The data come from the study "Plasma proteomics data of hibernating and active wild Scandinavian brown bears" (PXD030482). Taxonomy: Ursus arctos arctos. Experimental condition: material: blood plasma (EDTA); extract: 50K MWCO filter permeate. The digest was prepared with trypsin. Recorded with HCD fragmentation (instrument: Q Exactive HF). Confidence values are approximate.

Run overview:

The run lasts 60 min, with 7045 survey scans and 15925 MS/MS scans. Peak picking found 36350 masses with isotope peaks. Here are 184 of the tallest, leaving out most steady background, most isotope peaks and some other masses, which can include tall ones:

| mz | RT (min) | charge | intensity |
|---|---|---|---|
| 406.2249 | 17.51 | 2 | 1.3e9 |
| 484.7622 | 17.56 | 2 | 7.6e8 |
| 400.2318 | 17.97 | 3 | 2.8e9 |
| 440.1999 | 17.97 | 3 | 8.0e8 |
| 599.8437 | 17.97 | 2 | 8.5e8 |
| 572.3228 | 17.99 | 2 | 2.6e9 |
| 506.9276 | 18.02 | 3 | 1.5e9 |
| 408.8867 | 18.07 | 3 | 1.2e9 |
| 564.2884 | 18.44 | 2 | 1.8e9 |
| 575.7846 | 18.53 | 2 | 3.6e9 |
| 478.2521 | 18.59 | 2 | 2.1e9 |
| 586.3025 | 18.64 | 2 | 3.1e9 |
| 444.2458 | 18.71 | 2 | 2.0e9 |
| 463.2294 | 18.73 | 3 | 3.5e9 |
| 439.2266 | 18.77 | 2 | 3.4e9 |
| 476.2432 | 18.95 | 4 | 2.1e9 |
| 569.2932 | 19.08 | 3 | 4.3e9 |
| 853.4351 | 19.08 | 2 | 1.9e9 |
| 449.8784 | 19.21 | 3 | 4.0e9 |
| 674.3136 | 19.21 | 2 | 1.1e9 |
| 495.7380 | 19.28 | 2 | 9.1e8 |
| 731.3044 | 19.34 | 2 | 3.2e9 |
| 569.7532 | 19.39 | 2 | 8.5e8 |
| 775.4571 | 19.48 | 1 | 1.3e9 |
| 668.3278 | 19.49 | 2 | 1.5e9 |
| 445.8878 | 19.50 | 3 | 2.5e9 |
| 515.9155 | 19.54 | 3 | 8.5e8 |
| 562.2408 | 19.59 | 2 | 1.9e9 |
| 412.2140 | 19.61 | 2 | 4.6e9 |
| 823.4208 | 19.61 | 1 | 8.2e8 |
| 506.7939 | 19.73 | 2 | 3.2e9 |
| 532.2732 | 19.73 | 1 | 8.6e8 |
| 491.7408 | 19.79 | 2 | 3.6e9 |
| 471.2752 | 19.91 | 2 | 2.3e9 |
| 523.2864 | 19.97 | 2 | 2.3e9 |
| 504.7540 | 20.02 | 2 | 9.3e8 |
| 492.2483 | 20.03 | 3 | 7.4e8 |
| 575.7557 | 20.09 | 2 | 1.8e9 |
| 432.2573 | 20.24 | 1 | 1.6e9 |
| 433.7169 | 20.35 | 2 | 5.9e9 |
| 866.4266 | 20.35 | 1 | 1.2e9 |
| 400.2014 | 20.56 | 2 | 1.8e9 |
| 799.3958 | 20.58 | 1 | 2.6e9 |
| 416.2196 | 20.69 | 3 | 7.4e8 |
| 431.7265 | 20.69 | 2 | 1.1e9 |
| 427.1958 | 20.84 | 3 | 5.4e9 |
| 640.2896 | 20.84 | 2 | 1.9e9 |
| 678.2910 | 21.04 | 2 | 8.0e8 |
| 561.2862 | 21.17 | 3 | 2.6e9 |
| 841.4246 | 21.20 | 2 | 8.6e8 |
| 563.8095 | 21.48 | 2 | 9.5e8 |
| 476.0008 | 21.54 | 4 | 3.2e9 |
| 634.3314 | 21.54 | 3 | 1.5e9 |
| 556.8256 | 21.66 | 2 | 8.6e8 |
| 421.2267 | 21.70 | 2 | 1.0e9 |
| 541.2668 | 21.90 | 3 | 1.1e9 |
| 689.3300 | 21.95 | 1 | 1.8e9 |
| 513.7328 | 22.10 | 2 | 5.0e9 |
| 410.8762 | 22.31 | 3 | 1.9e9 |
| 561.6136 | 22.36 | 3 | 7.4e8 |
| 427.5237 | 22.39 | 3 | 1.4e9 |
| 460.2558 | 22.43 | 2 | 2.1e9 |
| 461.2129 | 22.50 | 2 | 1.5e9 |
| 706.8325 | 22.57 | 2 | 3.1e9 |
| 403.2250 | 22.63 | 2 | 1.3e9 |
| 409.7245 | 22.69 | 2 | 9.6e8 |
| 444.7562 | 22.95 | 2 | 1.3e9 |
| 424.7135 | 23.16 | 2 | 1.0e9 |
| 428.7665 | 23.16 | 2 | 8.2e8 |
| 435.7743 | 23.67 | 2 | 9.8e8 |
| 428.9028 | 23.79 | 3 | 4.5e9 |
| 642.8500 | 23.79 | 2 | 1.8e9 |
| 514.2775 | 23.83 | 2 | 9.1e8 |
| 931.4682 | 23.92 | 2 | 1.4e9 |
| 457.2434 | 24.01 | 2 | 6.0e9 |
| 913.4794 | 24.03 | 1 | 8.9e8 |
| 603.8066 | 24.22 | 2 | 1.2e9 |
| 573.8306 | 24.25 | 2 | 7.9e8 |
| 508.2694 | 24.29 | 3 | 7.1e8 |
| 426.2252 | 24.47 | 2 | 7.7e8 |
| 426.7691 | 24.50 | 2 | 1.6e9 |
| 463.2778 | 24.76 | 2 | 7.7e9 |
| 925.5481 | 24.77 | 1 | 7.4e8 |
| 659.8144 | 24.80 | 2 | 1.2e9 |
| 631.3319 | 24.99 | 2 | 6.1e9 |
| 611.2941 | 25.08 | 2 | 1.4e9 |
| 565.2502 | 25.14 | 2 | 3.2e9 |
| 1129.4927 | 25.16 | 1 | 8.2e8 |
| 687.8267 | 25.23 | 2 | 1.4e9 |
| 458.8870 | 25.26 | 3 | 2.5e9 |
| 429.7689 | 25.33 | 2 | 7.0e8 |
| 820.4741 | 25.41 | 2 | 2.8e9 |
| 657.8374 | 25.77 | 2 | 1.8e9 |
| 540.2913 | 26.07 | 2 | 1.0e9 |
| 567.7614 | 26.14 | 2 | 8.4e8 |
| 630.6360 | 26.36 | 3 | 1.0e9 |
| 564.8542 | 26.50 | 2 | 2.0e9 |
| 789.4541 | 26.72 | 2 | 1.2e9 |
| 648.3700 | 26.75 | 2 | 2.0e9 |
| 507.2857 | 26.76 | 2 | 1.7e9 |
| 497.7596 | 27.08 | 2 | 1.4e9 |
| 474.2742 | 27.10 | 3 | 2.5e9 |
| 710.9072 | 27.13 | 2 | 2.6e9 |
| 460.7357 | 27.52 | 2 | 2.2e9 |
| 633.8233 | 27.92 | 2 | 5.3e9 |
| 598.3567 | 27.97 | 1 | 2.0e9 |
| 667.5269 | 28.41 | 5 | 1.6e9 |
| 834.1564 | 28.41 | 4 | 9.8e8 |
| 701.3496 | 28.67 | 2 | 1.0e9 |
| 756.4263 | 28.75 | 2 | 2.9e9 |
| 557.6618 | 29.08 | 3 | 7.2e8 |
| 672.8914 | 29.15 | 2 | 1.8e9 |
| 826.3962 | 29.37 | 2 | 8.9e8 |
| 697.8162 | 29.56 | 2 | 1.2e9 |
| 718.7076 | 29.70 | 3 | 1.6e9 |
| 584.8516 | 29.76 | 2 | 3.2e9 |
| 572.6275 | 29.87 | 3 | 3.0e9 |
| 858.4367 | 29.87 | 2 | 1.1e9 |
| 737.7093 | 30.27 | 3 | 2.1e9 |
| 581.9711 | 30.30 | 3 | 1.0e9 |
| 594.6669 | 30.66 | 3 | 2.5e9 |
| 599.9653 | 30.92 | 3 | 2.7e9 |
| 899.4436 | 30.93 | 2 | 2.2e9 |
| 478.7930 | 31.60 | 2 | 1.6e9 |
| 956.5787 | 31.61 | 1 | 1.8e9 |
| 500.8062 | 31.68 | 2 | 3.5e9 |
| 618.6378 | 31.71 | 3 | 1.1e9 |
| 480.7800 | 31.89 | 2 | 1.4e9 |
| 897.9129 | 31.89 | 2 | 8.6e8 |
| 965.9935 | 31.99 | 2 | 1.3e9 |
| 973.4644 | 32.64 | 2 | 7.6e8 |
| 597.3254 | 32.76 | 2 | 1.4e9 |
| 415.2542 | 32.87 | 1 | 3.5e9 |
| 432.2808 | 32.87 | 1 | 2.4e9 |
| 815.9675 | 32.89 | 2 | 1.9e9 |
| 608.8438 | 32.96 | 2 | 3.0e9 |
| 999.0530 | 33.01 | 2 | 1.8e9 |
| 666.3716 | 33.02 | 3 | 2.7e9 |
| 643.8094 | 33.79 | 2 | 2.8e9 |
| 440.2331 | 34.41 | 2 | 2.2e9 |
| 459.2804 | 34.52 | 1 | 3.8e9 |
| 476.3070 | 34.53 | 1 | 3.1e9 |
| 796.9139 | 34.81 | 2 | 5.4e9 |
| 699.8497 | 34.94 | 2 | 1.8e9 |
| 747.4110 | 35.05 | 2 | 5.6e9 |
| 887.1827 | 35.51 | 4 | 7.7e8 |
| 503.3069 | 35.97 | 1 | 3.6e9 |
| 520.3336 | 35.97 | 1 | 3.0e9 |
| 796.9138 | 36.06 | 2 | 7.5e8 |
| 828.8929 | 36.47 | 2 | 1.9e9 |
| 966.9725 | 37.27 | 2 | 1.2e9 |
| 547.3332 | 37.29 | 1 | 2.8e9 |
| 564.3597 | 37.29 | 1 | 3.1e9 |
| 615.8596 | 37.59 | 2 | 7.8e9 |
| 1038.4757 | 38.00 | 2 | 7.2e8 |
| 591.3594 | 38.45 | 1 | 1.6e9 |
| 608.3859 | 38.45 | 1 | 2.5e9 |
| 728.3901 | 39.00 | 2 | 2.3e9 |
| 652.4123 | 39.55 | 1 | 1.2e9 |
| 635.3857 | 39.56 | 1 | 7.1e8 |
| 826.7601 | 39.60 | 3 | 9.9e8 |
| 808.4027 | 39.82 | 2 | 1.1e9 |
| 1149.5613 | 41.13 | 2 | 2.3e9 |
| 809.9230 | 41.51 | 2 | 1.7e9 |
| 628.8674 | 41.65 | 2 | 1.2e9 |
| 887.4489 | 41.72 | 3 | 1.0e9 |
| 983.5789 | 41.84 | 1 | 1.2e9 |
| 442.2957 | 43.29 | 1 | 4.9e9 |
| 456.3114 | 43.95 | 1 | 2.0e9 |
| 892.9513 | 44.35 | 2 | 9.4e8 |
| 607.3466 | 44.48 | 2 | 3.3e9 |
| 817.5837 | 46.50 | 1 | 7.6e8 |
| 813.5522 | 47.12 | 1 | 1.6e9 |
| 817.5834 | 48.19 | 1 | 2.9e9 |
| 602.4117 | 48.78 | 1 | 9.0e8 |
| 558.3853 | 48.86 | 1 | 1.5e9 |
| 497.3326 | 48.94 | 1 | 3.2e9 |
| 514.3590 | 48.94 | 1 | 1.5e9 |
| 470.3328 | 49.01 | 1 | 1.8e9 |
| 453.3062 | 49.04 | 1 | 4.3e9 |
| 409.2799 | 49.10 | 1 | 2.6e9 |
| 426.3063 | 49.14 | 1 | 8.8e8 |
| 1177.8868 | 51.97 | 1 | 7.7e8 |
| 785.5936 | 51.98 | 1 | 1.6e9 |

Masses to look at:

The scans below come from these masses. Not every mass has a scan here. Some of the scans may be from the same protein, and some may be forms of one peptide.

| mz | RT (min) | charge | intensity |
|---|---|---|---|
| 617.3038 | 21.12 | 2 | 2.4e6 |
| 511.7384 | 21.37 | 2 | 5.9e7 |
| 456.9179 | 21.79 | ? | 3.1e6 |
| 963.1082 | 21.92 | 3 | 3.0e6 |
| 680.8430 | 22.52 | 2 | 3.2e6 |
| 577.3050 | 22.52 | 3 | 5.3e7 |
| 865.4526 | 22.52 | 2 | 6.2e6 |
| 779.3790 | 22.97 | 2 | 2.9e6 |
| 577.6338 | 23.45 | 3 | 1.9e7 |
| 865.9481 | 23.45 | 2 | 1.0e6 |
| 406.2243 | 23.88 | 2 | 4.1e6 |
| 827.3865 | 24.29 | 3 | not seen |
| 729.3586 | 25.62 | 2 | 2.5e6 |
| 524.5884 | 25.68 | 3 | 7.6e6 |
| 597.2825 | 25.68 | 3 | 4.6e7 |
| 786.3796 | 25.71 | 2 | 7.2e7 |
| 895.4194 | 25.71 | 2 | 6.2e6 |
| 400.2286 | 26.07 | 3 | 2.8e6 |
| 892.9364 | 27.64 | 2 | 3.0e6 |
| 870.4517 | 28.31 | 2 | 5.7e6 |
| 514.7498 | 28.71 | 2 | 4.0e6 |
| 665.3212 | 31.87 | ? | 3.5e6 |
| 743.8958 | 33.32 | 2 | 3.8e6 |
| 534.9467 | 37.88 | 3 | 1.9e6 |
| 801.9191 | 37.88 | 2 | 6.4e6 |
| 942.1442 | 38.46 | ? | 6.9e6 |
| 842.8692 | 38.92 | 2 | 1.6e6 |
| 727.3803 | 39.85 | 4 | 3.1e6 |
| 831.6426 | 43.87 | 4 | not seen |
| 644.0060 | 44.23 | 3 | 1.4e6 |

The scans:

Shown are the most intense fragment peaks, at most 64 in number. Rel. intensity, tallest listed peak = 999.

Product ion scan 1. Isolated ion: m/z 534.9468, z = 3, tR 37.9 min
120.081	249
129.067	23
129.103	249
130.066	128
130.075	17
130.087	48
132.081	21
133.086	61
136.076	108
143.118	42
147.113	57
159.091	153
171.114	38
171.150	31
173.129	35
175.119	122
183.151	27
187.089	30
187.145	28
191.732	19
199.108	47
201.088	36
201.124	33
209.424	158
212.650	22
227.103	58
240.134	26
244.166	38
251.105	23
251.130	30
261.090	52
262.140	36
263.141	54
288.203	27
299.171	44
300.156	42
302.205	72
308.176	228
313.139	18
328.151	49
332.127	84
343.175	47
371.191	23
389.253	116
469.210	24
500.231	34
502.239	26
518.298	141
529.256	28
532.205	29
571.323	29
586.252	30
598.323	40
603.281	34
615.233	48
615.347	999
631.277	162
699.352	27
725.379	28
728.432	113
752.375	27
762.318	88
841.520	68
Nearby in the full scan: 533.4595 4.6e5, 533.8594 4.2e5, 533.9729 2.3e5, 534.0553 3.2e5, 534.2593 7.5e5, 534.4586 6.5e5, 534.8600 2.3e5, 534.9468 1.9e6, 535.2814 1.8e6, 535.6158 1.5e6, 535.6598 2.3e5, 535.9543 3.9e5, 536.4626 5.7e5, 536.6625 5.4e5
Best match: MEAVEAMLLPETLR
Posterior probability: 99%
Ions assigned: 175.119: y1, 288.203: y2, 389.253: y3, 518.298: y4, 615.347: y5, 308.176: y5^2+, 728.432: y6, 841.520: y7, 261.090: b2, 332.127: b3, 631.277: b6, 762.318: b7, 598.323: y5-NH3, 299.171: y5-H2O^2+, 603.281: a6, 143.118: int. AV-CO, 171.114: int. AV, 199.108: int. PE-CO, 201.088: int. EA, 227.103: int. PE, 300.156: int. EAV, 328.151: int. PET, 371.191: int. AVEA

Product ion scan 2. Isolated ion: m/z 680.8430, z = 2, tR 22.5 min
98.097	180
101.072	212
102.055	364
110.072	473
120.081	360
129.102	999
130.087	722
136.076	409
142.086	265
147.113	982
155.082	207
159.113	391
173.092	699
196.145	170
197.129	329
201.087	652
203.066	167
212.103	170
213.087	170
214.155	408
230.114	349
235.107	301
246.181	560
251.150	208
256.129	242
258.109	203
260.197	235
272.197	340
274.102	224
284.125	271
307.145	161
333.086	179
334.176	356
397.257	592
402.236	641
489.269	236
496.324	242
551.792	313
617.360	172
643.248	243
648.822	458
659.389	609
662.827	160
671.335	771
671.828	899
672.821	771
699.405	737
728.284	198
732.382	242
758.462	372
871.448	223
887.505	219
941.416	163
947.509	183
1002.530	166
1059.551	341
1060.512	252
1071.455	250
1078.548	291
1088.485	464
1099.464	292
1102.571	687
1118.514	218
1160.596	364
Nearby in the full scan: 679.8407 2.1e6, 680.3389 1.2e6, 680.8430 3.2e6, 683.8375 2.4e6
Best match: AETGDEVYVHLK
Posterior probability: 99%
Ions assigned: 147.113: y1, 260.197: y2, 397.257: y3, 496.324: y4, 659.389: y5, 758.462: y6, 887.505: y7, 1002.530: y8, 1059.551: y9, 1160.596: y10, 201.087: b2, 129.102: y1-H2O, 130.087: y1-NH3, 284.125: b3-H2O, 173.092: a2, 274.102: int. TGD, 102.055: imm. E, 110.072: imm. H, 136.076: imm. Y

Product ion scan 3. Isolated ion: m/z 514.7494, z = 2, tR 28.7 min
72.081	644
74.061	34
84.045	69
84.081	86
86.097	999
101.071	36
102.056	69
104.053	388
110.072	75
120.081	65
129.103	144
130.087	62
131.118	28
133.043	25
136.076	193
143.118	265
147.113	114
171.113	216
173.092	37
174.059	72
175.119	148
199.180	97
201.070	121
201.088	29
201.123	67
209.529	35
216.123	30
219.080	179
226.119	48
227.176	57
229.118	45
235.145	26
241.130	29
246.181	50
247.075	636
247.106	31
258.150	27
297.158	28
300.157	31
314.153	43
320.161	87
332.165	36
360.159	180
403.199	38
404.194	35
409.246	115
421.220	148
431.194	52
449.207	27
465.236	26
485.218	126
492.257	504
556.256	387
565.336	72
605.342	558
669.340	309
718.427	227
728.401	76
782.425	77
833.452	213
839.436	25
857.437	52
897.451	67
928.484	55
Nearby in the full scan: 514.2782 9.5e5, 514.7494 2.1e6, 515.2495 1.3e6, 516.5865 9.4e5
Best match: MDILAYM[Oxidation]R
Posterior probability: 99%
Ions assigned: 175.119: y1, 485.218: y3, 556.256: y4, 669.340: y5, 782.425: y6, 897.451: y7, 247.075: b2, 360.159: b3, 421.220: y3-CH4SO, 492.257: y4-CH4SO, 605.342: y5-CH4SO, 718.427: y6-CH4SO, 833.452: y7-CH4SO, 219.080: a2, 332.165: a3, 199.180: int. IL-CO, 201.123: int. DI-CO, 227.176: int. IL, 229.118: int. DI, 86.097: imm. L/I, 104.053: imm. M, 136.076: imm. Y
Probably co-isolated: VAEYGVYVK (2+), giving 147.113: y1, 171.113: b2, 246.181: y2, 300.157: b3, 409.246: y3, 565.336: y5, 728.401: y6, 857.437: y7, 928.484: y8

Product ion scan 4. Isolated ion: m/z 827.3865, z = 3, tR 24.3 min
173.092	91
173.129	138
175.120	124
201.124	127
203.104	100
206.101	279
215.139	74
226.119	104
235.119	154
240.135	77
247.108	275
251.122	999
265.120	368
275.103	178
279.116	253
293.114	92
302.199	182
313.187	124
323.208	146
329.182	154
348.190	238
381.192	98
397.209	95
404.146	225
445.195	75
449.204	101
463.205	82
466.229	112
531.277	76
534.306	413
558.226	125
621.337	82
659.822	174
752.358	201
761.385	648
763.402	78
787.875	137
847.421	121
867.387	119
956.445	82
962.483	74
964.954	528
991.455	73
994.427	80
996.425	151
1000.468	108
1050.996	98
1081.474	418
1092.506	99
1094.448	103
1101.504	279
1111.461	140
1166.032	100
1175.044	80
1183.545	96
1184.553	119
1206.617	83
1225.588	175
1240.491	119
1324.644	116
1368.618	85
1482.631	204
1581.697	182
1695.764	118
Best match: MFTTAPHLVNKEDEDFQESNK
Posterior probability: 99%
Ions assigned: 348.190: y3, 752.358: y6, 867.387: y7, 996.425: y8, 1111.461: y9, 1240.491: y10, 1482.631: y12, 1581.697: y13, 964.954: y16^2+, 1000.468: y17^2+, 1050.996: y18^2+, 1101.504: y19^2+, 1175.044: y20^2+, 279.116: b2, 956.445: y16-NH3^2+, 991.455: y17-H2O^2+, 1092.506: y19-H2O^2+, 1166.032: y20-H2O^2+, 463.205: b4-H2O, 251.122: a2

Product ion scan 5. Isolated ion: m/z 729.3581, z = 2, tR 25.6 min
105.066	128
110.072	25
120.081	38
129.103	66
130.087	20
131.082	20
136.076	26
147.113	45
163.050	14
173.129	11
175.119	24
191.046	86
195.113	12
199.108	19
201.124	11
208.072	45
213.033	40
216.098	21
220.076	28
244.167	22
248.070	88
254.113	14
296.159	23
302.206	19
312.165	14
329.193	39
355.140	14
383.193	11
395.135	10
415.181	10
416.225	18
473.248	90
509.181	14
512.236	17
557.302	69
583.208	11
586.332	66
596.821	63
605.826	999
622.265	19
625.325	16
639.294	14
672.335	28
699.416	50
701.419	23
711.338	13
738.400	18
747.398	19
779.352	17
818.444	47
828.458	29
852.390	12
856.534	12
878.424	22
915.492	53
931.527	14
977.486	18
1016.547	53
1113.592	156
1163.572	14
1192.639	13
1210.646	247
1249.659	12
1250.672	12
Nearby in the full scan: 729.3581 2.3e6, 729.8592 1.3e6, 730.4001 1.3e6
Best match: SC[Carbamidomethyl]PPTSELLGSPGR
Posterior probability: 99%
Ions assigned: 175.119: y1, 329.193: y3, 416.225: y4, 473.248: y5, 586.332: y6, 699.416: y7, 828.458: y8, 915.492: y9, 1016.547: y10, 1113.592: y11, 557.302: y11^2+, 1210.646: y12, 605.826: y12^2+, 248.070: b2, 312.165: y3-NH3, 1192.639: y12-H2O, 596.821: y12-H2O^2+, 220.076: a2, 195.113: int. PP, 199.108: int. PT, 296.159: int. PPT, 383.193: int. PPTS, 415.181: int. PTSE, 512.236: int. PPTSE, 625.325: int. PPTSEL

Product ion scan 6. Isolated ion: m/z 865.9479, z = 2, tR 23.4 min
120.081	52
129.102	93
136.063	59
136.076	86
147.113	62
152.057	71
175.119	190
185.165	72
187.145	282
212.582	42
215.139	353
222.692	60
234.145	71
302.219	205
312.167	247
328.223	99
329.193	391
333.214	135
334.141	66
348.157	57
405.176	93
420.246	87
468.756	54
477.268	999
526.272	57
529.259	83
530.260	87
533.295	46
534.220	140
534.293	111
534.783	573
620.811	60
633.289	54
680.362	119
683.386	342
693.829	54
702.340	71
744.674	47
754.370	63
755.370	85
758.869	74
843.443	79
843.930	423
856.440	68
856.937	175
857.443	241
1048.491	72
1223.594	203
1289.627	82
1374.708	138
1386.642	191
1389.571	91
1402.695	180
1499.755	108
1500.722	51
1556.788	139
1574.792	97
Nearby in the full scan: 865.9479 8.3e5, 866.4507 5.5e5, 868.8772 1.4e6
Best match: TIIYGDN[Deamidated]NRPSGIPGR
Posterior probability: 90%
Other candidates: TIIYGDNN[Deamidated]RPSGIPGR - 5%
Ions assigned (first sequence): 175.119: y1, 329.193: y3, 683.386: y7, 420.246: y8^2+, 477.268: y9^2+, 534.783: y10^2+, 620.811: y12^2+, 702.340: y13^2+, 758.869: y14^2+, 215.139: b2, 328.223: b3, 1048.491: b9, 1289.627: b12, 1402.695: b13, 1499.755: b14, 1556.788: b15, 312.167: y3-NH3, 468.756: y9-NH3^2+, 526.272: y10-NH3^2+, 1223.594: y12-NH3, 1386.642: y13-NH3, 693.829: y13-NH3^2+, 187.145: a2, 1374.708: a13, 856.937: precursor-H2O^2+, 857.443: precursor-NH3^2+, 136.076: imm. Y

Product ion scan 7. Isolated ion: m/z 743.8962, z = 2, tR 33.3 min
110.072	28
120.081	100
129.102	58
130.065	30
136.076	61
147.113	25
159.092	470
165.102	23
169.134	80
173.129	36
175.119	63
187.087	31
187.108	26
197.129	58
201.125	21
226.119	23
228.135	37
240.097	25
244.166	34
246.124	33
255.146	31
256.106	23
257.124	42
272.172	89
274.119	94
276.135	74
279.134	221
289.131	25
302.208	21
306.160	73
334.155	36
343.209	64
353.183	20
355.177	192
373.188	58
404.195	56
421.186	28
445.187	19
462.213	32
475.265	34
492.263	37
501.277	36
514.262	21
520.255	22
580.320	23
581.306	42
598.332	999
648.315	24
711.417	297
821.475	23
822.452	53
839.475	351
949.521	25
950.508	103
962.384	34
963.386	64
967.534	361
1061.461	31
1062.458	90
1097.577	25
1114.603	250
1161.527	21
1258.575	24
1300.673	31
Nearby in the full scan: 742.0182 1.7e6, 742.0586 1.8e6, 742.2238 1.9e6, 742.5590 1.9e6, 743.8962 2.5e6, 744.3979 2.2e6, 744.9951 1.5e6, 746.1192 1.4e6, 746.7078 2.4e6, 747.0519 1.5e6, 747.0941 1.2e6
Best match: VSWFQQLPGTAPR
Posterior probability: 99%
Ions assigned: 175.119: y1, 272.172: y2, 343.209: y3, 501.277: y5, 598.332: y6, 711.417: y7, 839.475: y8, 967.534: y9, 1114.603: y10, 1300.673: y11, 187.108: b2, 373.188: b3, 520.255: b4, 648.315: b5, 255.146: y2-NH3, 580.320: y6-H2O, 581.306: y6-NH3, 822.452: y8-NH3, 949.521: y9-H2O, 950.508: y9-NH3, 475.265: y9-H2O^2+, 1097.577: y10-NH3, 355.177: b3-H2O, 492.263: a4, 246.124: int. SW-CO, 256.106: int. SW-H2O, 257.124: int. QQ, 274.119: int. SW, 276.135: int. FQ, 306.160: int. WF-CO, 334.155: int. WF, 404.195: int. FQQ, 421.186: int. SWF, 462.213: int. WFQ, 120.081: imm. F, 159.092: imm. W

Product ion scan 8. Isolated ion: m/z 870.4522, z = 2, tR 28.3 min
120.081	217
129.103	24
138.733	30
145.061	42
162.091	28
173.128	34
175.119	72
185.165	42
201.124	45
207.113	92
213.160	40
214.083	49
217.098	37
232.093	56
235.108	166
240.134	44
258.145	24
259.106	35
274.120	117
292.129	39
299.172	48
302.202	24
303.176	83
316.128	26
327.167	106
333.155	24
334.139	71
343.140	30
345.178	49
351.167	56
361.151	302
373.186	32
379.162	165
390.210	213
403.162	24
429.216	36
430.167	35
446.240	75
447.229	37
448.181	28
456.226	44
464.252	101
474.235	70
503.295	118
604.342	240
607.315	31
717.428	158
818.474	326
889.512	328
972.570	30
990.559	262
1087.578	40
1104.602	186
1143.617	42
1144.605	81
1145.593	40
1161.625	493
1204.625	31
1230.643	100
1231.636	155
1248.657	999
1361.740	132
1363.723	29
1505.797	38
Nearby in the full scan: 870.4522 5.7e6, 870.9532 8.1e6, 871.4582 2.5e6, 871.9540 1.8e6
Best match: FSGSLSGNTATLTISGAR
Posterior probability: 75%
Ions assigned: 175.119: y1, 303.176: y3, 390.210: y4, 503.295: y5, 604.342: y6, 717.428: y7, 818.474: y8, 889.512: y9, 990.559: y10, 1104.602: y11, 1161.625: y12, 1248.657: y13, 1361.740: y14, 1505.797: y16, 235.108: b2, 292.129: b3, 379.162: b4, 373.186: y4-NH3, 1087.578: y11-NH3, 1143.617: y12-H2O, 1144.605: y12-NH3, 1230.643: y13-H2O, 1231.636: y13-NH3, 217.098: b2-H2O, 274.120: b3-H2O, 361.151: b4-H2O, 474.235: b5-H2O, 207.113: a2, 351.167: a4, 145.061: int. SG, 173.128: int. SL-CO, 201.124: int. SL, 214.083: int. SGS-H2O, 232.093: int. SGS, 240.134: int. GSL-H2O, 258.145: int. GSL, 259.106: int. SGN, 345.178: int. SGSL, 120.081: imm. F

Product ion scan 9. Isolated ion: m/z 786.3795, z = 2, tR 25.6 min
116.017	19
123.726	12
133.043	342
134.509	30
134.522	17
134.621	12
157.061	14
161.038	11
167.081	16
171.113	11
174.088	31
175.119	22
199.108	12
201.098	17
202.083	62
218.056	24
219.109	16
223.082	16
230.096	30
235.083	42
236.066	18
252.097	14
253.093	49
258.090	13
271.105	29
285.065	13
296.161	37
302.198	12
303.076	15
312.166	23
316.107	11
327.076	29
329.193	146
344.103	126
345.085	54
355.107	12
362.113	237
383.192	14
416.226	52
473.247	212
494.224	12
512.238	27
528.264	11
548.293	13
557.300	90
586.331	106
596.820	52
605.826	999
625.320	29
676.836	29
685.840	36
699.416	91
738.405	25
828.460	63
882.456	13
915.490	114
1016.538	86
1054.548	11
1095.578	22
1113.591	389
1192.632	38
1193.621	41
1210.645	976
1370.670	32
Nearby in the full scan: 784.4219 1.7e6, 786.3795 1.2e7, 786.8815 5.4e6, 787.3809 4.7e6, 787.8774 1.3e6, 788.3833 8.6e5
Against scan 5, the neutral mass is about 114.04 Da heavier. Shared peaks include scan 5's y7, y8, y9, y10, y11, y11^2+, y12 and y12^2+. Shifted by that mass: that scan's b2 to 362.113 (b3 here).
Best match: NSC[Carbamidomethyl]PPTSELLGSPGR
Posterior probability: 99%
Ions assigned: 175.119: y1, 329.193: y3, 416.226: y4, 473.247: y5, 586.331: y6, 699.416: y7, 828.460: y8, 915.490: y9, 1016.538: y10, 1113.591: y11, 557.300: y11^2+, 1210.645: y12, 605.826: y12^2+, 1370.670: y13, 685.840: y13^2+, 202.083: b2, 362.113: b3, 312.166: y3-NH3, 1095.578: y11-H2O, 548.293: y11-H2O^2+, 1192.632: y12-H2O, 1193.621: y12-NH3, 596.820: y12-H2O^2+, 676.836: y13-H2O^2+, 344.103: b3-H2O, 345.085: b3-NH3, 174.088: a2, 171.113: int. LG, 199.108: int. PT, 230.096: int. C[Carbamidomethyl]P-CO, 258.090: int. C[Carbamidomethyl]P, 296.161: int. PPT, 383.192: int. PPTS, 512.238: int. PPTSE, 528.264: int. PTSEL, 625.320: int. PPTSEL, 133.043: imm. C(cam)

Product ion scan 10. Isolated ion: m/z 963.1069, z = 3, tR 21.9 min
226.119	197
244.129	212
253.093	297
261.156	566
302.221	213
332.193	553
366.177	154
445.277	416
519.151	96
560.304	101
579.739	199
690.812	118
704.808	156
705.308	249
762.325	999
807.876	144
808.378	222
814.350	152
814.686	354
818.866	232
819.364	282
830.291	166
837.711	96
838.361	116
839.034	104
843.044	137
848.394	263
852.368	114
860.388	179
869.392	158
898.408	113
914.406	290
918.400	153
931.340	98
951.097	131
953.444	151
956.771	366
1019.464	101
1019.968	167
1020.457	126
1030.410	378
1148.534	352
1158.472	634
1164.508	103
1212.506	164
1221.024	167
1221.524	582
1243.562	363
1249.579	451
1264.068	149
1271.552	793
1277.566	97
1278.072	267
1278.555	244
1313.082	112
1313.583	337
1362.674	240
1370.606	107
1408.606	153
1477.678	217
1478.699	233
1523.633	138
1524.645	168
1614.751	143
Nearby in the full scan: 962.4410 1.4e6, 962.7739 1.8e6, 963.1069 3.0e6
Best match: no reliable match

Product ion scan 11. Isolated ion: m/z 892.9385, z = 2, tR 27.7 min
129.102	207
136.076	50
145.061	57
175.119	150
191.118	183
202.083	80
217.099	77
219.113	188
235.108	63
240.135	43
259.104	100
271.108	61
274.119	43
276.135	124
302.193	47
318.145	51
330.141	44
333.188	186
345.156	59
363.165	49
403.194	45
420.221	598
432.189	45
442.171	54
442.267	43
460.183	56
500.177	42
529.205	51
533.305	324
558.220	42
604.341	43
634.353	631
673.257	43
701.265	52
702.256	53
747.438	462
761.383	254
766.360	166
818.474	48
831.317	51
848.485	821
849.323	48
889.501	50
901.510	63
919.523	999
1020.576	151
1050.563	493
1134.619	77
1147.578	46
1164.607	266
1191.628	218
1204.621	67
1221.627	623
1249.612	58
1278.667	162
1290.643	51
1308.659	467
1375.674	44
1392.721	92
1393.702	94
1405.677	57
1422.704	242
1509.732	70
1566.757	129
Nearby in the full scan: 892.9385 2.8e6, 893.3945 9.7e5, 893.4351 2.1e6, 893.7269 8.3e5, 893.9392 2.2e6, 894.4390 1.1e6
Best match: FAGSNSSNTATLTISGTR
Posterior probability: 75%
Ions assigned: 175.119: y1, 333.188: y3, 420.221: y4, 533.305: y5, 634.353: y6, 747.438: y7, 848.485: y8, 919.523: y9, 1020.576: y10, 1134.619: y11, 219.113: b2, 276.135: b3, 363.165: b4, 1509.732: b16, 403.194: y4-NH3, 901.510: y9-H2O, 1204.621: y12-NH3, 345.156: b4-H2O, 460.183: b5-NH3, 191.118: a2, 145.061: int. GS, 202.083: int. SN, 259.104: int. GSN, 330.141: int. AGSN

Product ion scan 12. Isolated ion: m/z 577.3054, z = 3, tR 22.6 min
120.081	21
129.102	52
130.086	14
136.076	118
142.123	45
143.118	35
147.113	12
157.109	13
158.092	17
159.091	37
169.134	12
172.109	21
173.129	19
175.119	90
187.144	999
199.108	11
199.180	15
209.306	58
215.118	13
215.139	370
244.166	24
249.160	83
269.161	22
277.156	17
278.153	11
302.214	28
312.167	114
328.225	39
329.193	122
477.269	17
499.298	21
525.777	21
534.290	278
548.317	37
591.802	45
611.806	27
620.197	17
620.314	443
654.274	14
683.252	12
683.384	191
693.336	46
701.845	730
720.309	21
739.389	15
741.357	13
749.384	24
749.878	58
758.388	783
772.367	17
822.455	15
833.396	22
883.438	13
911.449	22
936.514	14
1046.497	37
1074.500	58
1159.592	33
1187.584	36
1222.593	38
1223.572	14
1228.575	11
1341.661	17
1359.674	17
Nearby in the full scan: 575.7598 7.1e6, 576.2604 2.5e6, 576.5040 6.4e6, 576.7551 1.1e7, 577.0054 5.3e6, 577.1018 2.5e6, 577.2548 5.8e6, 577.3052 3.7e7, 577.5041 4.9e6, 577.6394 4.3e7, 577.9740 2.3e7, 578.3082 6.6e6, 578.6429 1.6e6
Against scan 6, the neutral mass is about 0.99 Da lighter. Shared peaks include that scan's b2, b3, y1, y3, y7 and y9^2+. Shifted by that mass, divided by the ion's charge: scan 6's y10^2+ to 534.290, y12^2+ to 620.314, y13^2+ to 701.845, y14^2+ to 758.388.
Best match: TIIYGDNNRPSGIPGR
Posterior probability: 99%
Ions assigned: 175.119: y1, 329.193: y3, 499.298: y5, 683.384: y7, 477.269: y9^2+, 534.290: y10^2+, 591.802: y11^2+, 620.314: y12^2+, 701.845: y13^2+, 758.388: y14^2+, 215.139: b2, 328.225: b3, 157.109: y1-H2O, 158.092: y1-NH3, 312.167: y3-NH3, 822.455: y8-NH3, 525.777: y10-NH3^2+, 1222.593: y12-NH3, 611.806: y12-NH3^2+, 693.336: y13-NH3^2+, 749.384: y14-H2O^2+, 187.144: a2, 249.160: int. IY-CO, 277.156: int. IY, 136.076: imm. Y

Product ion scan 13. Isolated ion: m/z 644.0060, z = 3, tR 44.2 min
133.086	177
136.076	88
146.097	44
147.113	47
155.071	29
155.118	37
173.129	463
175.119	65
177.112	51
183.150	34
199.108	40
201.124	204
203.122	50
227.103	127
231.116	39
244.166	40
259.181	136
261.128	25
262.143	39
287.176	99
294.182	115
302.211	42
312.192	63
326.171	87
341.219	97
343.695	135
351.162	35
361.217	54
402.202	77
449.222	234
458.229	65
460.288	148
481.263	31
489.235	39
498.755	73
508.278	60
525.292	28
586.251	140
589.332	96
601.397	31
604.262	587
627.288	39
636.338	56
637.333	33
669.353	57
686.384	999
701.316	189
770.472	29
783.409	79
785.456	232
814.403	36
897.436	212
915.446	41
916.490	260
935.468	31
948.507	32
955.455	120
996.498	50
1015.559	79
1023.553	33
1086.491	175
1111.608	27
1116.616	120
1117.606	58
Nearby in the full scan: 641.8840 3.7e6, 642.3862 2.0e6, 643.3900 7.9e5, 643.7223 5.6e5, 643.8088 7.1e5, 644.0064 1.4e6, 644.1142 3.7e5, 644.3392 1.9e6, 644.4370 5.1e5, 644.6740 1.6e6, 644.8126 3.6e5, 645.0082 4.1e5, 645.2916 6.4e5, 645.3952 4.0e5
Best match: [Delta:H(2)C(2)]-LFDSDPITVMVPEVVSR
Posterior probability: 90%
Ions assigned: 175.119: y1, 361.217: y3, 460.288: y4, 589.332: y5, 686.384: y6, 343.695: y6^2+, 785.456: y7, 916.490: y8, 1015.559: y9, 508.278: y9^2+, 1116.616: y10, 287.176: b2, 402.202: b3, 489.235: b4, 604.262: b5, 701.316: b6, 814.403: b7, 915.446: b8, 669.353: y6-NH3, 586.251: b5-H2O, 897.436: b8-H2O, 996.498: b9-H2O, 259.181: a2, 173.129: int. TV-CO, 199.108: int. PE-CO, 201.124: int. TV, 203.122: int. VM-CO, 227.103: int. PE, 231.116: int. VM, 294.182: int. PIT-H2O, 312.192: int. PIT, 326.171: int. DPI

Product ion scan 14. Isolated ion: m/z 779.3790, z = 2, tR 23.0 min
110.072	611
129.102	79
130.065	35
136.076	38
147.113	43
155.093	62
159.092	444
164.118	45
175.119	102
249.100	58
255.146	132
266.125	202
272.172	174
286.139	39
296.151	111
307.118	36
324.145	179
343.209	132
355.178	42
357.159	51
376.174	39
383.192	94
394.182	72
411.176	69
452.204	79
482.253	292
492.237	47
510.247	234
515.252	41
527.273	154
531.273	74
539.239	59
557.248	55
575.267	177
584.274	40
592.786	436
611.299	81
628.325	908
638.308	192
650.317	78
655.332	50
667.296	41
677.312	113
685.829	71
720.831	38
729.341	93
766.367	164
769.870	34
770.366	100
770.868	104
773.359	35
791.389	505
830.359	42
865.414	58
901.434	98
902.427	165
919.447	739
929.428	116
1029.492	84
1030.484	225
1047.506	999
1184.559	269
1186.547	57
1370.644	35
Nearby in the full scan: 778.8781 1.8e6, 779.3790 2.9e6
Best match: none found

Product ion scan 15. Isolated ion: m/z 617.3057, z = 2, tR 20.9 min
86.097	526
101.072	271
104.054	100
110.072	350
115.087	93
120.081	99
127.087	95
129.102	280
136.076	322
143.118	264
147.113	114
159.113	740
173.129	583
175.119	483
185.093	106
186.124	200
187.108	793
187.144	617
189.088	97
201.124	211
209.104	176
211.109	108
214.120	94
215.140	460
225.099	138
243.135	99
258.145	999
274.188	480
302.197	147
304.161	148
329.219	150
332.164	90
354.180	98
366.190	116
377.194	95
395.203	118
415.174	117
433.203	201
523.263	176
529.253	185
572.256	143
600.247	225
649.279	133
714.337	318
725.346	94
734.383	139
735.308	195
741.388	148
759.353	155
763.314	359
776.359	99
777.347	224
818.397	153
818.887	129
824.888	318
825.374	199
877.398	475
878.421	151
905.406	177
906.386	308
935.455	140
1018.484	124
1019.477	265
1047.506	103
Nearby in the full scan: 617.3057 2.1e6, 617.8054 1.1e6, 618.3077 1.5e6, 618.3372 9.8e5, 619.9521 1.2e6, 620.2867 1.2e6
Best match: TLIEQTN[Deamidated]EER
Posterior probability: 90%
Ions assigned: 175.119: y1, 304.161: y2, 433.203: y3, 649.279: y5, 777.347: y6, 906.386: y7, 1019.477: y8, 215.140: b2, 187.144: a2, 86.097: imm. L/I, 101.072: imm. Q

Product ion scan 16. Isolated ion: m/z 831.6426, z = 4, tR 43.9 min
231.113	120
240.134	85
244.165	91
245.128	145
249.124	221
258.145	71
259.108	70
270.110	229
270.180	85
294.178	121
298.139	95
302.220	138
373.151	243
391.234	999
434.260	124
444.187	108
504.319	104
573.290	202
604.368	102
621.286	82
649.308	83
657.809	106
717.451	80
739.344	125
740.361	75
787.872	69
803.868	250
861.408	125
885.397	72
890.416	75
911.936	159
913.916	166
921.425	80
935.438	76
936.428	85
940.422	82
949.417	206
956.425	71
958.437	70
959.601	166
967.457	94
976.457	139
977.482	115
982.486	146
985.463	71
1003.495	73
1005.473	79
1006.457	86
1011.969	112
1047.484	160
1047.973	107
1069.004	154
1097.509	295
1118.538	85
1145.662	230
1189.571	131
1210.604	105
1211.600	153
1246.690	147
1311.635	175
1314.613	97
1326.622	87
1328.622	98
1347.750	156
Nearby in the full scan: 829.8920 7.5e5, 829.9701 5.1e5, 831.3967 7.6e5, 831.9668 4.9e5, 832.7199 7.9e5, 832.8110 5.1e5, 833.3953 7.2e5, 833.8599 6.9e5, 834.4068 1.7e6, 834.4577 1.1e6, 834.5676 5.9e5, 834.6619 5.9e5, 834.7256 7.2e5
Best match: SKTDC[Carbamidomethyl]HAGVSGTIYEYGALTIDGEEYIPFK selected as M+2
Posterior probability: 90%
Ions assigned: 294.178: y2, 391.234: y3, 504.319: y4, 982.486: y8, 1097.509: y9, 1210.604: y10, 1311.635: y11, 956.425: b9, 1314.613: b13, 657.809: b13^2+, 739.344: b14^2+, 803.868: b15^2+, 885.397: b16^2+, 913.916: b17^2+, 949.417: b18^2+, 649.308: b13-NH3^2+, 940.422: b18-H2O^2+, 1047.484: b20-H2O^2+, 1047.973: b20-NH3^2+, 1211.600: y10 isotope

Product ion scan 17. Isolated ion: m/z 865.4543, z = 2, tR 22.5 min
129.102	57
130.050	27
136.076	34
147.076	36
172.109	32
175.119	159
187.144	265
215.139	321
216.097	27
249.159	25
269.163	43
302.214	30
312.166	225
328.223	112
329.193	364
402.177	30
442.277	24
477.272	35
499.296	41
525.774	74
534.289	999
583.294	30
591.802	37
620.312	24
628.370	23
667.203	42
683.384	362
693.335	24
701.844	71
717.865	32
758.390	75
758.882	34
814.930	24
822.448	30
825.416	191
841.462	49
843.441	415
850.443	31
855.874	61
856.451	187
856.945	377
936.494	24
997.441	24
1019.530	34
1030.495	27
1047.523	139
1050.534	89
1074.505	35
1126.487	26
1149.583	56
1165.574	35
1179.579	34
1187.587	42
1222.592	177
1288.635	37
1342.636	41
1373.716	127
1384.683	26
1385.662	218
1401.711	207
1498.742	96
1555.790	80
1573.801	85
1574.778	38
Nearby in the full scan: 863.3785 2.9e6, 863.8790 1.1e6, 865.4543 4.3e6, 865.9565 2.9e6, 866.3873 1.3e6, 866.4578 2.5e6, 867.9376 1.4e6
Same neutral mass as scan 12, in a different charge state and at about the same time. Recurring here: that scan's y5, y7, y9^2+, y10^2+, y11^2+, y12^2+, y13^2+ and y14^2+.
Best match: TIIYGDNNRPSGIPGR
Posterior probability: 99%
Ions assigned: 175.119: y1, 329.193: y3, 442.277: y4, 499.296: y5, 683.384: y7, 477.272: y9^2+, 534.289: y10^2+, 591.802: y11^2+, 620.312: y12^2+, 701.844: y13^2+, 758.390: y14^2+, 814.930: y15^2+, 215.139: b2, 328.223: b3, 1047.523: b9, 1288.635: b12, 1401.711: b13, 1555.790: b15, 312.166: y3-NH3, 936.494: y9-NH3, 1050.534: y10-NH3, 525.774: y10-NH3^2+, 1165.574: y11-NH3, 583.294: y11-NH3^2+, 1222.592: y12-NH3, 1385.662: y13-NH3, 693.335: y13-NH3^2+, 1030.495: b9-NH3, 1384.683: b13-NH3, 187.144: a2, 1019.530: a9, 1373.716: a13, 856.451: precursor-H2O^2+, 856.945: precursor-NH3^2+, 136.076: imm. Y

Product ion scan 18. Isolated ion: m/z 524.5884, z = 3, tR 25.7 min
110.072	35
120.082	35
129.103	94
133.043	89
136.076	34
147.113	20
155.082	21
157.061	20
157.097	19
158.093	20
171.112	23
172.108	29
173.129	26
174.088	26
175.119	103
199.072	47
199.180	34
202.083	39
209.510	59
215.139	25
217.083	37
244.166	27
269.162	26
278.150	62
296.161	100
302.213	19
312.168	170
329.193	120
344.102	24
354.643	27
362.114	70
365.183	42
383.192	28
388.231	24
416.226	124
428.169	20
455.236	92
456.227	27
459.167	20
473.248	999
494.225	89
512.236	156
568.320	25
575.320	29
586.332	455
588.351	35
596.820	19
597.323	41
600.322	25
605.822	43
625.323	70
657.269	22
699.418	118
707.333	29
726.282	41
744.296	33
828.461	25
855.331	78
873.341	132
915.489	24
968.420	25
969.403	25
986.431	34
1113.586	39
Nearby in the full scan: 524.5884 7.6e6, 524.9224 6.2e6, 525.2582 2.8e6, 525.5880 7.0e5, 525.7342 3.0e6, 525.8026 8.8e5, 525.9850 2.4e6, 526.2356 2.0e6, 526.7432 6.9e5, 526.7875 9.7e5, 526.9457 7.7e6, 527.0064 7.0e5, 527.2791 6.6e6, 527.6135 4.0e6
The same neutral mass as scan 9, in a different charge state and at about the same time. Shared peaks include scan 9's y4, y5, y6, y7, y8, y9, y11 and y12^2+.
Best match: NSC[Carbamidomethyl]PPTSELLGSPGR
Posterior probability: 99%
Ions assigned: 175.119: y1, 329.193: y3, 416.226: y4, 473.248: y5, 586.332: y6, 699.418: y7, 828.461: y8, 915.489: y9, 1113.586: y11, 605.822: y12^2+, 202.083: b2, 362.114: b3, 459.167: b4, 657.269: b6, 744.296: b7, 873.341: b8, 986.431: b9, 158.093: y1-NH3, 312.168: y3-NH3, 455.236: y5-H2O, 456.227: y5-NH3, 568.320: y6-H2O, 596.820: y12-H2O^2+, 344.102: b3-H2O, 726.282: b7-H2O, 855.331: b8-H2O, 968.420: b9-H2O, 969.403: b9-NH3, 174.088: a2, 155.082: int. PG, 171.112: int. LG, 199.072: int. SE-H2O, 217.083: int. SE, 278.150: int. PPT-H2O, 296.161: int. PPT, 383.192: int. PPTS, 512.236: int. PPTSE, 625.323: int. PPTSEL, 133.043: imm. C(cam)

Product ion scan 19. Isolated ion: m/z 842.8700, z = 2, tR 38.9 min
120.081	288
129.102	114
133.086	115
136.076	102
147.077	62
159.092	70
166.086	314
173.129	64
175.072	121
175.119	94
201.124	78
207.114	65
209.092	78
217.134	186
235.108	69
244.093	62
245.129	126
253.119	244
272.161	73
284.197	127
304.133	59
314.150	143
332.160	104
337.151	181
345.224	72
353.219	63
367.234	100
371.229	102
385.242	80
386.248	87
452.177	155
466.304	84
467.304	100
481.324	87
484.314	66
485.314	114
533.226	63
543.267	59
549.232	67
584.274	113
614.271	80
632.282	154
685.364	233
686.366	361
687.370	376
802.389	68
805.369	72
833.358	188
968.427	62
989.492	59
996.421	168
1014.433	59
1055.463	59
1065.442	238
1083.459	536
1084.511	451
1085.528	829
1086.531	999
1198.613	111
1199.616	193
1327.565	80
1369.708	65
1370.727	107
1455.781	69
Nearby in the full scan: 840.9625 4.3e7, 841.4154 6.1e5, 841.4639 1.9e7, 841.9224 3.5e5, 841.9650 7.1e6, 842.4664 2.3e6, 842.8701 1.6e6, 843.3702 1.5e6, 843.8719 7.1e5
Best match: EPQDPFHYSPFSSF
Posterior probability: 90%
Ions assigned: 166.086: y1, 253.119: y2, 584.274: y5, 1014.433: b8, 235.108: y2-H2O, 209.092: b2-H2O, 337.151: b3-H2O, 452.177: b4-H2O, 549.232: b5-H2O, 833.358: b7-H2O, 996.421: b8-H2O, 1083.459: b9-H2O, 1327.565: b11-H2O, 314.150: int. SPF-H2O, 332.160: int. SPF, 632.282: int. PFHYS, 120.081: imm. F, 136.076: imm. Y

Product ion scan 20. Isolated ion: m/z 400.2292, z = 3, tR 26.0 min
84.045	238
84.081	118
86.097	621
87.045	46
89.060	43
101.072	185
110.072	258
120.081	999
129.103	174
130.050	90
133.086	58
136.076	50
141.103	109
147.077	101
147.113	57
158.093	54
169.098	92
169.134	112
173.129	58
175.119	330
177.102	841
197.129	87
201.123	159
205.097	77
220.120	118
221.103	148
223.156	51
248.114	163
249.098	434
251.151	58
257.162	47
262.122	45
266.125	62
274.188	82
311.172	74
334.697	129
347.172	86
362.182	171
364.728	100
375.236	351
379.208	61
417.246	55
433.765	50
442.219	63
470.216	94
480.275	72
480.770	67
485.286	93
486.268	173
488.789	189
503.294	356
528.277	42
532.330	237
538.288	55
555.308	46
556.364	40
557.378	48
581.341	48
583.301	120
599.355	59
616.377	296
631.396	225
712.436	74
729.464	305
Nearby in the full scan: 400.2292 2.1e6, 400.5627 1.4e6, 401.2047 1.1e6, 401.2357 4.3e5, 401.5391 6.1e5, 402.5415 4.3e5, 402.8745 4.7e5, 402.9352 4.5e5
Best match: GFQHLLQTVR
Posterior probability: 99%
Ions assigned: 175.119: y1, 274.188: y2, 375.236: y3, 503.294: y4, 616.377: y5, 729.464: y6, 433.765: y7^2+, 205.097: b2, 470.216: b4, 583.301: b5, 158.093: y1-NH3, 257.162: y2-NH3, 485.286: y4-H2O, 486.268: y4-NH3, 599.355: y5-NH3, 712.436: y6-NH3, 488.789: y8-H2O^2+, 177.102: a2, 442.219: a4, 555.308: a5, 173.129: int. TV-CO, 201.123: int. TV, 223.156: int. HL-CO, 251.151: int. HL, 266.125: int. QH, 379.208: int. QHL, 84.045: imm. Q-NH3, 86.097: imm. L/I, 101.072: imm. Q, 110.072: imm. H, 120.081: imm. F

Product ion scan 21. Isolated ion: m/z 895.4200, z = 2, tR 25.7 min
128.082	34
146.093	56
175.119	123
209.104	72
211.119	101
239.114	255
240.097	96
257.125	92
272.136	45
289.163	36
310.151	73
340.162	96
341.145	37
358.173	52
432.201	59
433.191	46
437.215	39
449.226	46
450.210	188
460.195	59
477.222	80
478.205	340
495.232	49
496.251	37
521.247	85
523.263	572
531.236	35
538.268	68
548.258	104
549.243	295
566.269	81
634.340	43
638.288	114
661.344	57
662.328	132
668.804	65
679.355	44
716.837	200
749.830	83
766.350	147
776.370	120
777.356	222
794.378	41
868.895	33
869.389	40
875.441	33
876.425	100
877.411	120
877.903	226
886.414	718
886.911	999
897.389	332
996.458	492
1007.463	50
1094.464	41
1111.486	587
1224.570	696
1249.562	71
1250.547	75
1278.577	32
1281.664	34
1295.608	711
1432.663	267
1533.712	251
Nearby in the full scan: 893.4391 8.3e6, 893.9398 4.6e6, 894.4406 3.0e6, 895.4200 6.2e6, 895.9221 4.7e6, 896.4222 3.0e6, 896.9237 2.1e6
Best match: QQTHALDVMQDSFNR
Posterior probability: 99%
Ions assigned: 175.119: y1, 289.163: y2, 523.263: y4, 638.288: y5, 766.350: y6, 897.389: y7, 996.458: y8, 1111.486: y9, 1224.570: y10, 1295.608: y11, 1432.663: y12, 716.837: y12^2+, 1533.712: y13, 257.125: b2, 358.173: b3, 495.232: b4, 566.269: b5, 679.355: b6, 794.378: b7, 272.136: y2-NH3, 1094.464: y9-NH3, 1278.577: y11-NH3, 239.114: b2-H2O, 240.097: b2-NH3, 340.162: b3-H2O, 341.145: b3-NH3, 477.222: b4-H2O, 478.205: b4-NH3, 548.258: b5-H2O, 549.243: b5-NH3, 661.344: b6-H2O, 662.328: b6-NH3, 776.370: b7-H2O, 777.356: b7-NH3, 875.441: b8-H2O, 876.425: b8-NH3, 1007.463: b9-NH3, 1249.562: b11-H2O, 1250.547: b11-NH3, 668.804: b12-H2O^2+, 886.414: precursor-H2O^2+, 886.911: precursor-NH3^2+, 209.104: int. HA, 310.151: int. THA, 437.215: int. HALD

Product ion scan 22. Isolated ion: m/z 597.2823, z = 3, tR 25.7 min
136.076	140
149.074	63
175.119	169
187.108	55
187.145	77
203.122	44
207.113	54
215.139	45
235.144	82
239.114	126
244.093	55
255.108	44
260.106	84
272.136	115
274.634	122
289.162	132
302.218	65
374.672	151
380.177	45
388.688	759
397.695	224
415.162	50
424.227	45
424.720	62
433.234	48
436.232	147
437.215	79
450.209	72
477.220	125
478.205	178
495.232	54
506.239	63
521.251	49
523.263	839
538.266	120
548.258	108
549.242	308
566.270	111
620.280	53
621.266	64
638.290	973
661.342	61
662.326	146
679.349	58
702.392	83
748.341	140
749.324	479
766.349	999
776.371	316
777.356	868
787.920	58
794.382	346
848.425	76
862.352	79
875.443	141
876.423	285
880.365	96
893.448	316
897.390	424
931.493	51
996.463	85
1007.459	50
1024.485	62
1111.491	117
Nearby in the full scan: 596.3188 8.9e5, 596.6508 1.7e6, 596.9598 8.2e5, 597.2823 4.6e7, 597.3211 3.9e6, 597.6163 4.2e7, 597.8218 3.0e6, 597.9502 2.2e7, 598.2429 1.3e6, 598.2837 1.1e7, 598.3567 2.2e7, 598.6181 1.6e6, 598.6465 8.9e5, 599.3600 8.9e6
The same neutral mass as scan 21, in a different charge state and at about the same time. Recurring here: that scan's y1, y2, y4, y5, y6, y7, y8 and y9.
Best match: QQTHALDVMQDSFNR
Posterior probability: 99%
Ions assigned: 175.119: y1, 289.162: y2, 436.232: y3, 523.263: y4, 638.290: y5, 766.349: y6, 897.390: y7, 996.463: y8, 1111.491: y9, 495.232: b4, 566.270: b5, 679.349: b6, 794.382: b7, 397.695: b7^2+, 893.448: b8, 1024.485: b9, 272.136: y2-NH3, 506.239: y4-NH3, 620.280: y5-H2O, 621.266: y5-NH3, 748.341: y6-H2O, 749.324: y6-NH3, 374.672: y6-H2O^2+, 880.365: y7-NH3, 239.114: b2-H2O, 477.220: b4-H2O, 478.205: b4-NH3, 548.258: b5-H2O, 549.242: b5-NH3, 274.634: b5-H2O^2+, 661.342: b6-H2O, 662.326: b6-NH3, 776.371: b7-H2O, 777.356: b7-NH3, 388.688: b7-H2O^2+, 875.443: b8-H2O, 876.423: b8-NH3, 1007.459: b9-NH3, 244.093: int. QD, 260.106: int. MQ, 437.215: int. HALD

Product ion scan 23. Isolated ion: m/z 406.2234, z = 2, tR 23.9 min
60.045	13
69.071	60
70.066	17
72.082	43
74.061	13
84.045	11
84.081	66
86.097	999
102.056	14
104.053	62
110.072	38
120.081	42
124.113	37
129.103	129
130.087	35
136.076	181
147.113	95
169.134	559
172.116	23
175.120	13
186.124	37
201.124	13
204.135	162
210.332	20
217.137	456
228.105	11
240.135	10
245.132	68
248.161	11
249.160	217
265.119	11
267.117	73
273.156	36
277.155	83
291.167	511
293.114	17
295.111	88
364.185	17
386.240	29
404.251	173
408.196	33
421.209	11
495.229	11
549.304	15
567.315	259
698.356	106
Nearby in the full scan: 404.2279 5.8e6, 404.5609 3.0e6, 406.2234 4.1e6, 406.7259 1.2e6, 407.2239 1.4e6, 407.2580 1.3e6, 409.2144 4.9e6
Best match: IMYLSGK
Posterior probability: 99%
Ions assigned: 147.113: y1, 204.135: y2, 291.167: y3, 404.251: y4, 567.315: y5, 698.356: y6, 245.132: b2, 408.196: b3, 129.103: y1-H2O, 130.087: y1-NH3, 186.124: y2-H2O, 273.156: y3-H2O, 386.240: y4-H2O, 549.304: y5-H2O, 217.137: a2, 201.124: int. LS, 249.160: int. YL-CO, 267.117: int. MY-CO, 277.155: int. YL, 295.111: int. MY, 364.185: int. YLS, 421.209: int. YLSG, 495.229: int. MYLS, 60.045: imm. S, 84.081: imm. K-NH3, 86.097: imm. L/I, 104.053: imm. M, 136.076: imm. Y

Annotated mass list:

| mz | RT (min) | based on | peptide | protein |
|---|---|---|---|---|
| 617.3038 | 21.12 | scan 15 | TLIEQTN[Deamidated]EER | CLU |
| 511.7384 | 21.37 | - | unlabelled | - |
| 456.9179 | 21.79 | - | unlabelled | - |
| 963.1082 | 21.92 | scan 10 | unlabelled | - |
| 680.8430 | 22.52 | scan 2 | AETGDEVYVHLK | ferroxidase (A0A452QU26) |
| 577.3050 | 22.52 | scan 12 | TIIYGDNNRPSGIPGR | Ig-like domain-containing protein (A0A452R3D9) |
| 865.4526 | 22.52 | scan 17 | TIIYGDNNRPSGIPGR | Ig-like domain-containing protein (A0A452R3D9) |
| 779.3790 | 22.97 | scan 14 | unlabelled | - |
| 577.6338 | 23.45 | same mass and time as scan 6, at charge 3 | TIIYGDN[Deamidated]NRPSGIPGR (site uncertain) | Ig-like domain-containing protein (A0A452R3D9) |
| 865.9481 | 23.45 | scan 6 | TIIYGDN[Deamidated]NRPSGIPGR (site uncertain) | Ig-like domain-containing protein (A0A452R3D9) |
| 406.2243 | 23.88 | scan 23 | IMYLSGK | SERPINA3 |
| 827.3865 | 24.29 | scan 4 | MFTTAPHLVNKEDEDFQESNK | ferroxidase (A0A452QU26) |
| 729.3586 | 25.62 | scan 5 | SC[Carbamidomethyl]PPTSELLGSPGR | GPX3 |
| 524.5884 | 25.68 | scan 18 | NSC[Carbamidomethyl]PPTSELLGSPGR | GPX3 |
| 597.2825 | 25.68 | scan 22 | QQTHALDVMQDSFNR | CLU |
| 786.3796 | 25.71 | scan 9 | NSC[Carbamidomethyl]PPTSELLGSPGR | GPX3 |
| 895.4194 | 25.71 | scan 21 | QQTHALDVMQDSFNR | CLU |
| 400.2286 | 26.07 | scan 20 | GFQHLLQTVR | SERPINA3 |
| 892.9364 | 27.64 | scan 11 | FAGSNSSNTATLTISGTR (uncertain) | - |
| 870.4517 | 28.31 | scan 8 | FSGSLSGNTATLTISGAR (uncertain) | - |
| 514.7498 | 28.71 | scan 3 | MDILAYM[Oxidation]R | GPX3 |
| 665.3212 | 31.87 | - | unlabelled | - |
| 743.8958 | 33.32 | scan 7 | VSWFQQLPGTAPR | Ig-like domain-containing protein (A0A452R3D9) |
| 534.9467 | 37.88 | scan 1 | MEAVEAMLLPETLR | SERPINA3 |
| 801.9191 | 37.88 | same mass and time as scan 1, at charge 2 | MEAVEAMLLPETLR | SERPINA3 |
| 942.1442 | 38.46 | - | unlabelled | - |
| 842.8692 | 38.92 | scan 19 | EPQDPFHYSPFSSF | CLU |
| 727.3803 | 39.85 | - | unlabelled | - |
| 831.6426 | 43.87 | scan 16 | SKTDC[Carbamidomethyl]HAGVSGTIYEYGALTIDGEEYIPFK selected as M+2 | GPX3 |
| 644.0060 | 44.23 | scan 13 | [Delta:H(2)C(2)]-LFDSDPITVMVPEVVSR | CLU |

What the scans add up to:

- Scans 1, 20 and 23: 3 peptides of Alpha-1-antichymotrypsin isoform X1 (SERPINA3, A0A384CNB1, Ursus maritimus). These scans cover residues 187-196, 353-366 and 449-455 of its 492 residues.
- Scans 2 and 4: 2 peptides of ferroxidase (CP, A0A452QU26, Ursus americanus). These scans cover residues 98-109 and 590-610 of its 1056 residues.
- Scans 3, 5, 9, 16 and 18: 4 peptides of glutathione peroxidase (GPX3, A0A452SDM5, Ursus americanus). These scans cover residues 28-57, 146-160 and 201-208 of its 218 residues.
- Scans 6, 7, 12 and 17: 2 peptides of Ig-like domain-containing protein (A0A452R3D9, Ursus americanus). These scans cover residues 34-62 of its 104 residues.
- Scans 13, 15, 19, 21 and 22: 4 peptides of Clusterin (CLU, A0A8M1FGB0, Ursus maritimus). These scans cover residues 87-96, 197-211, 228-241 and 435-451 of its 475 residues.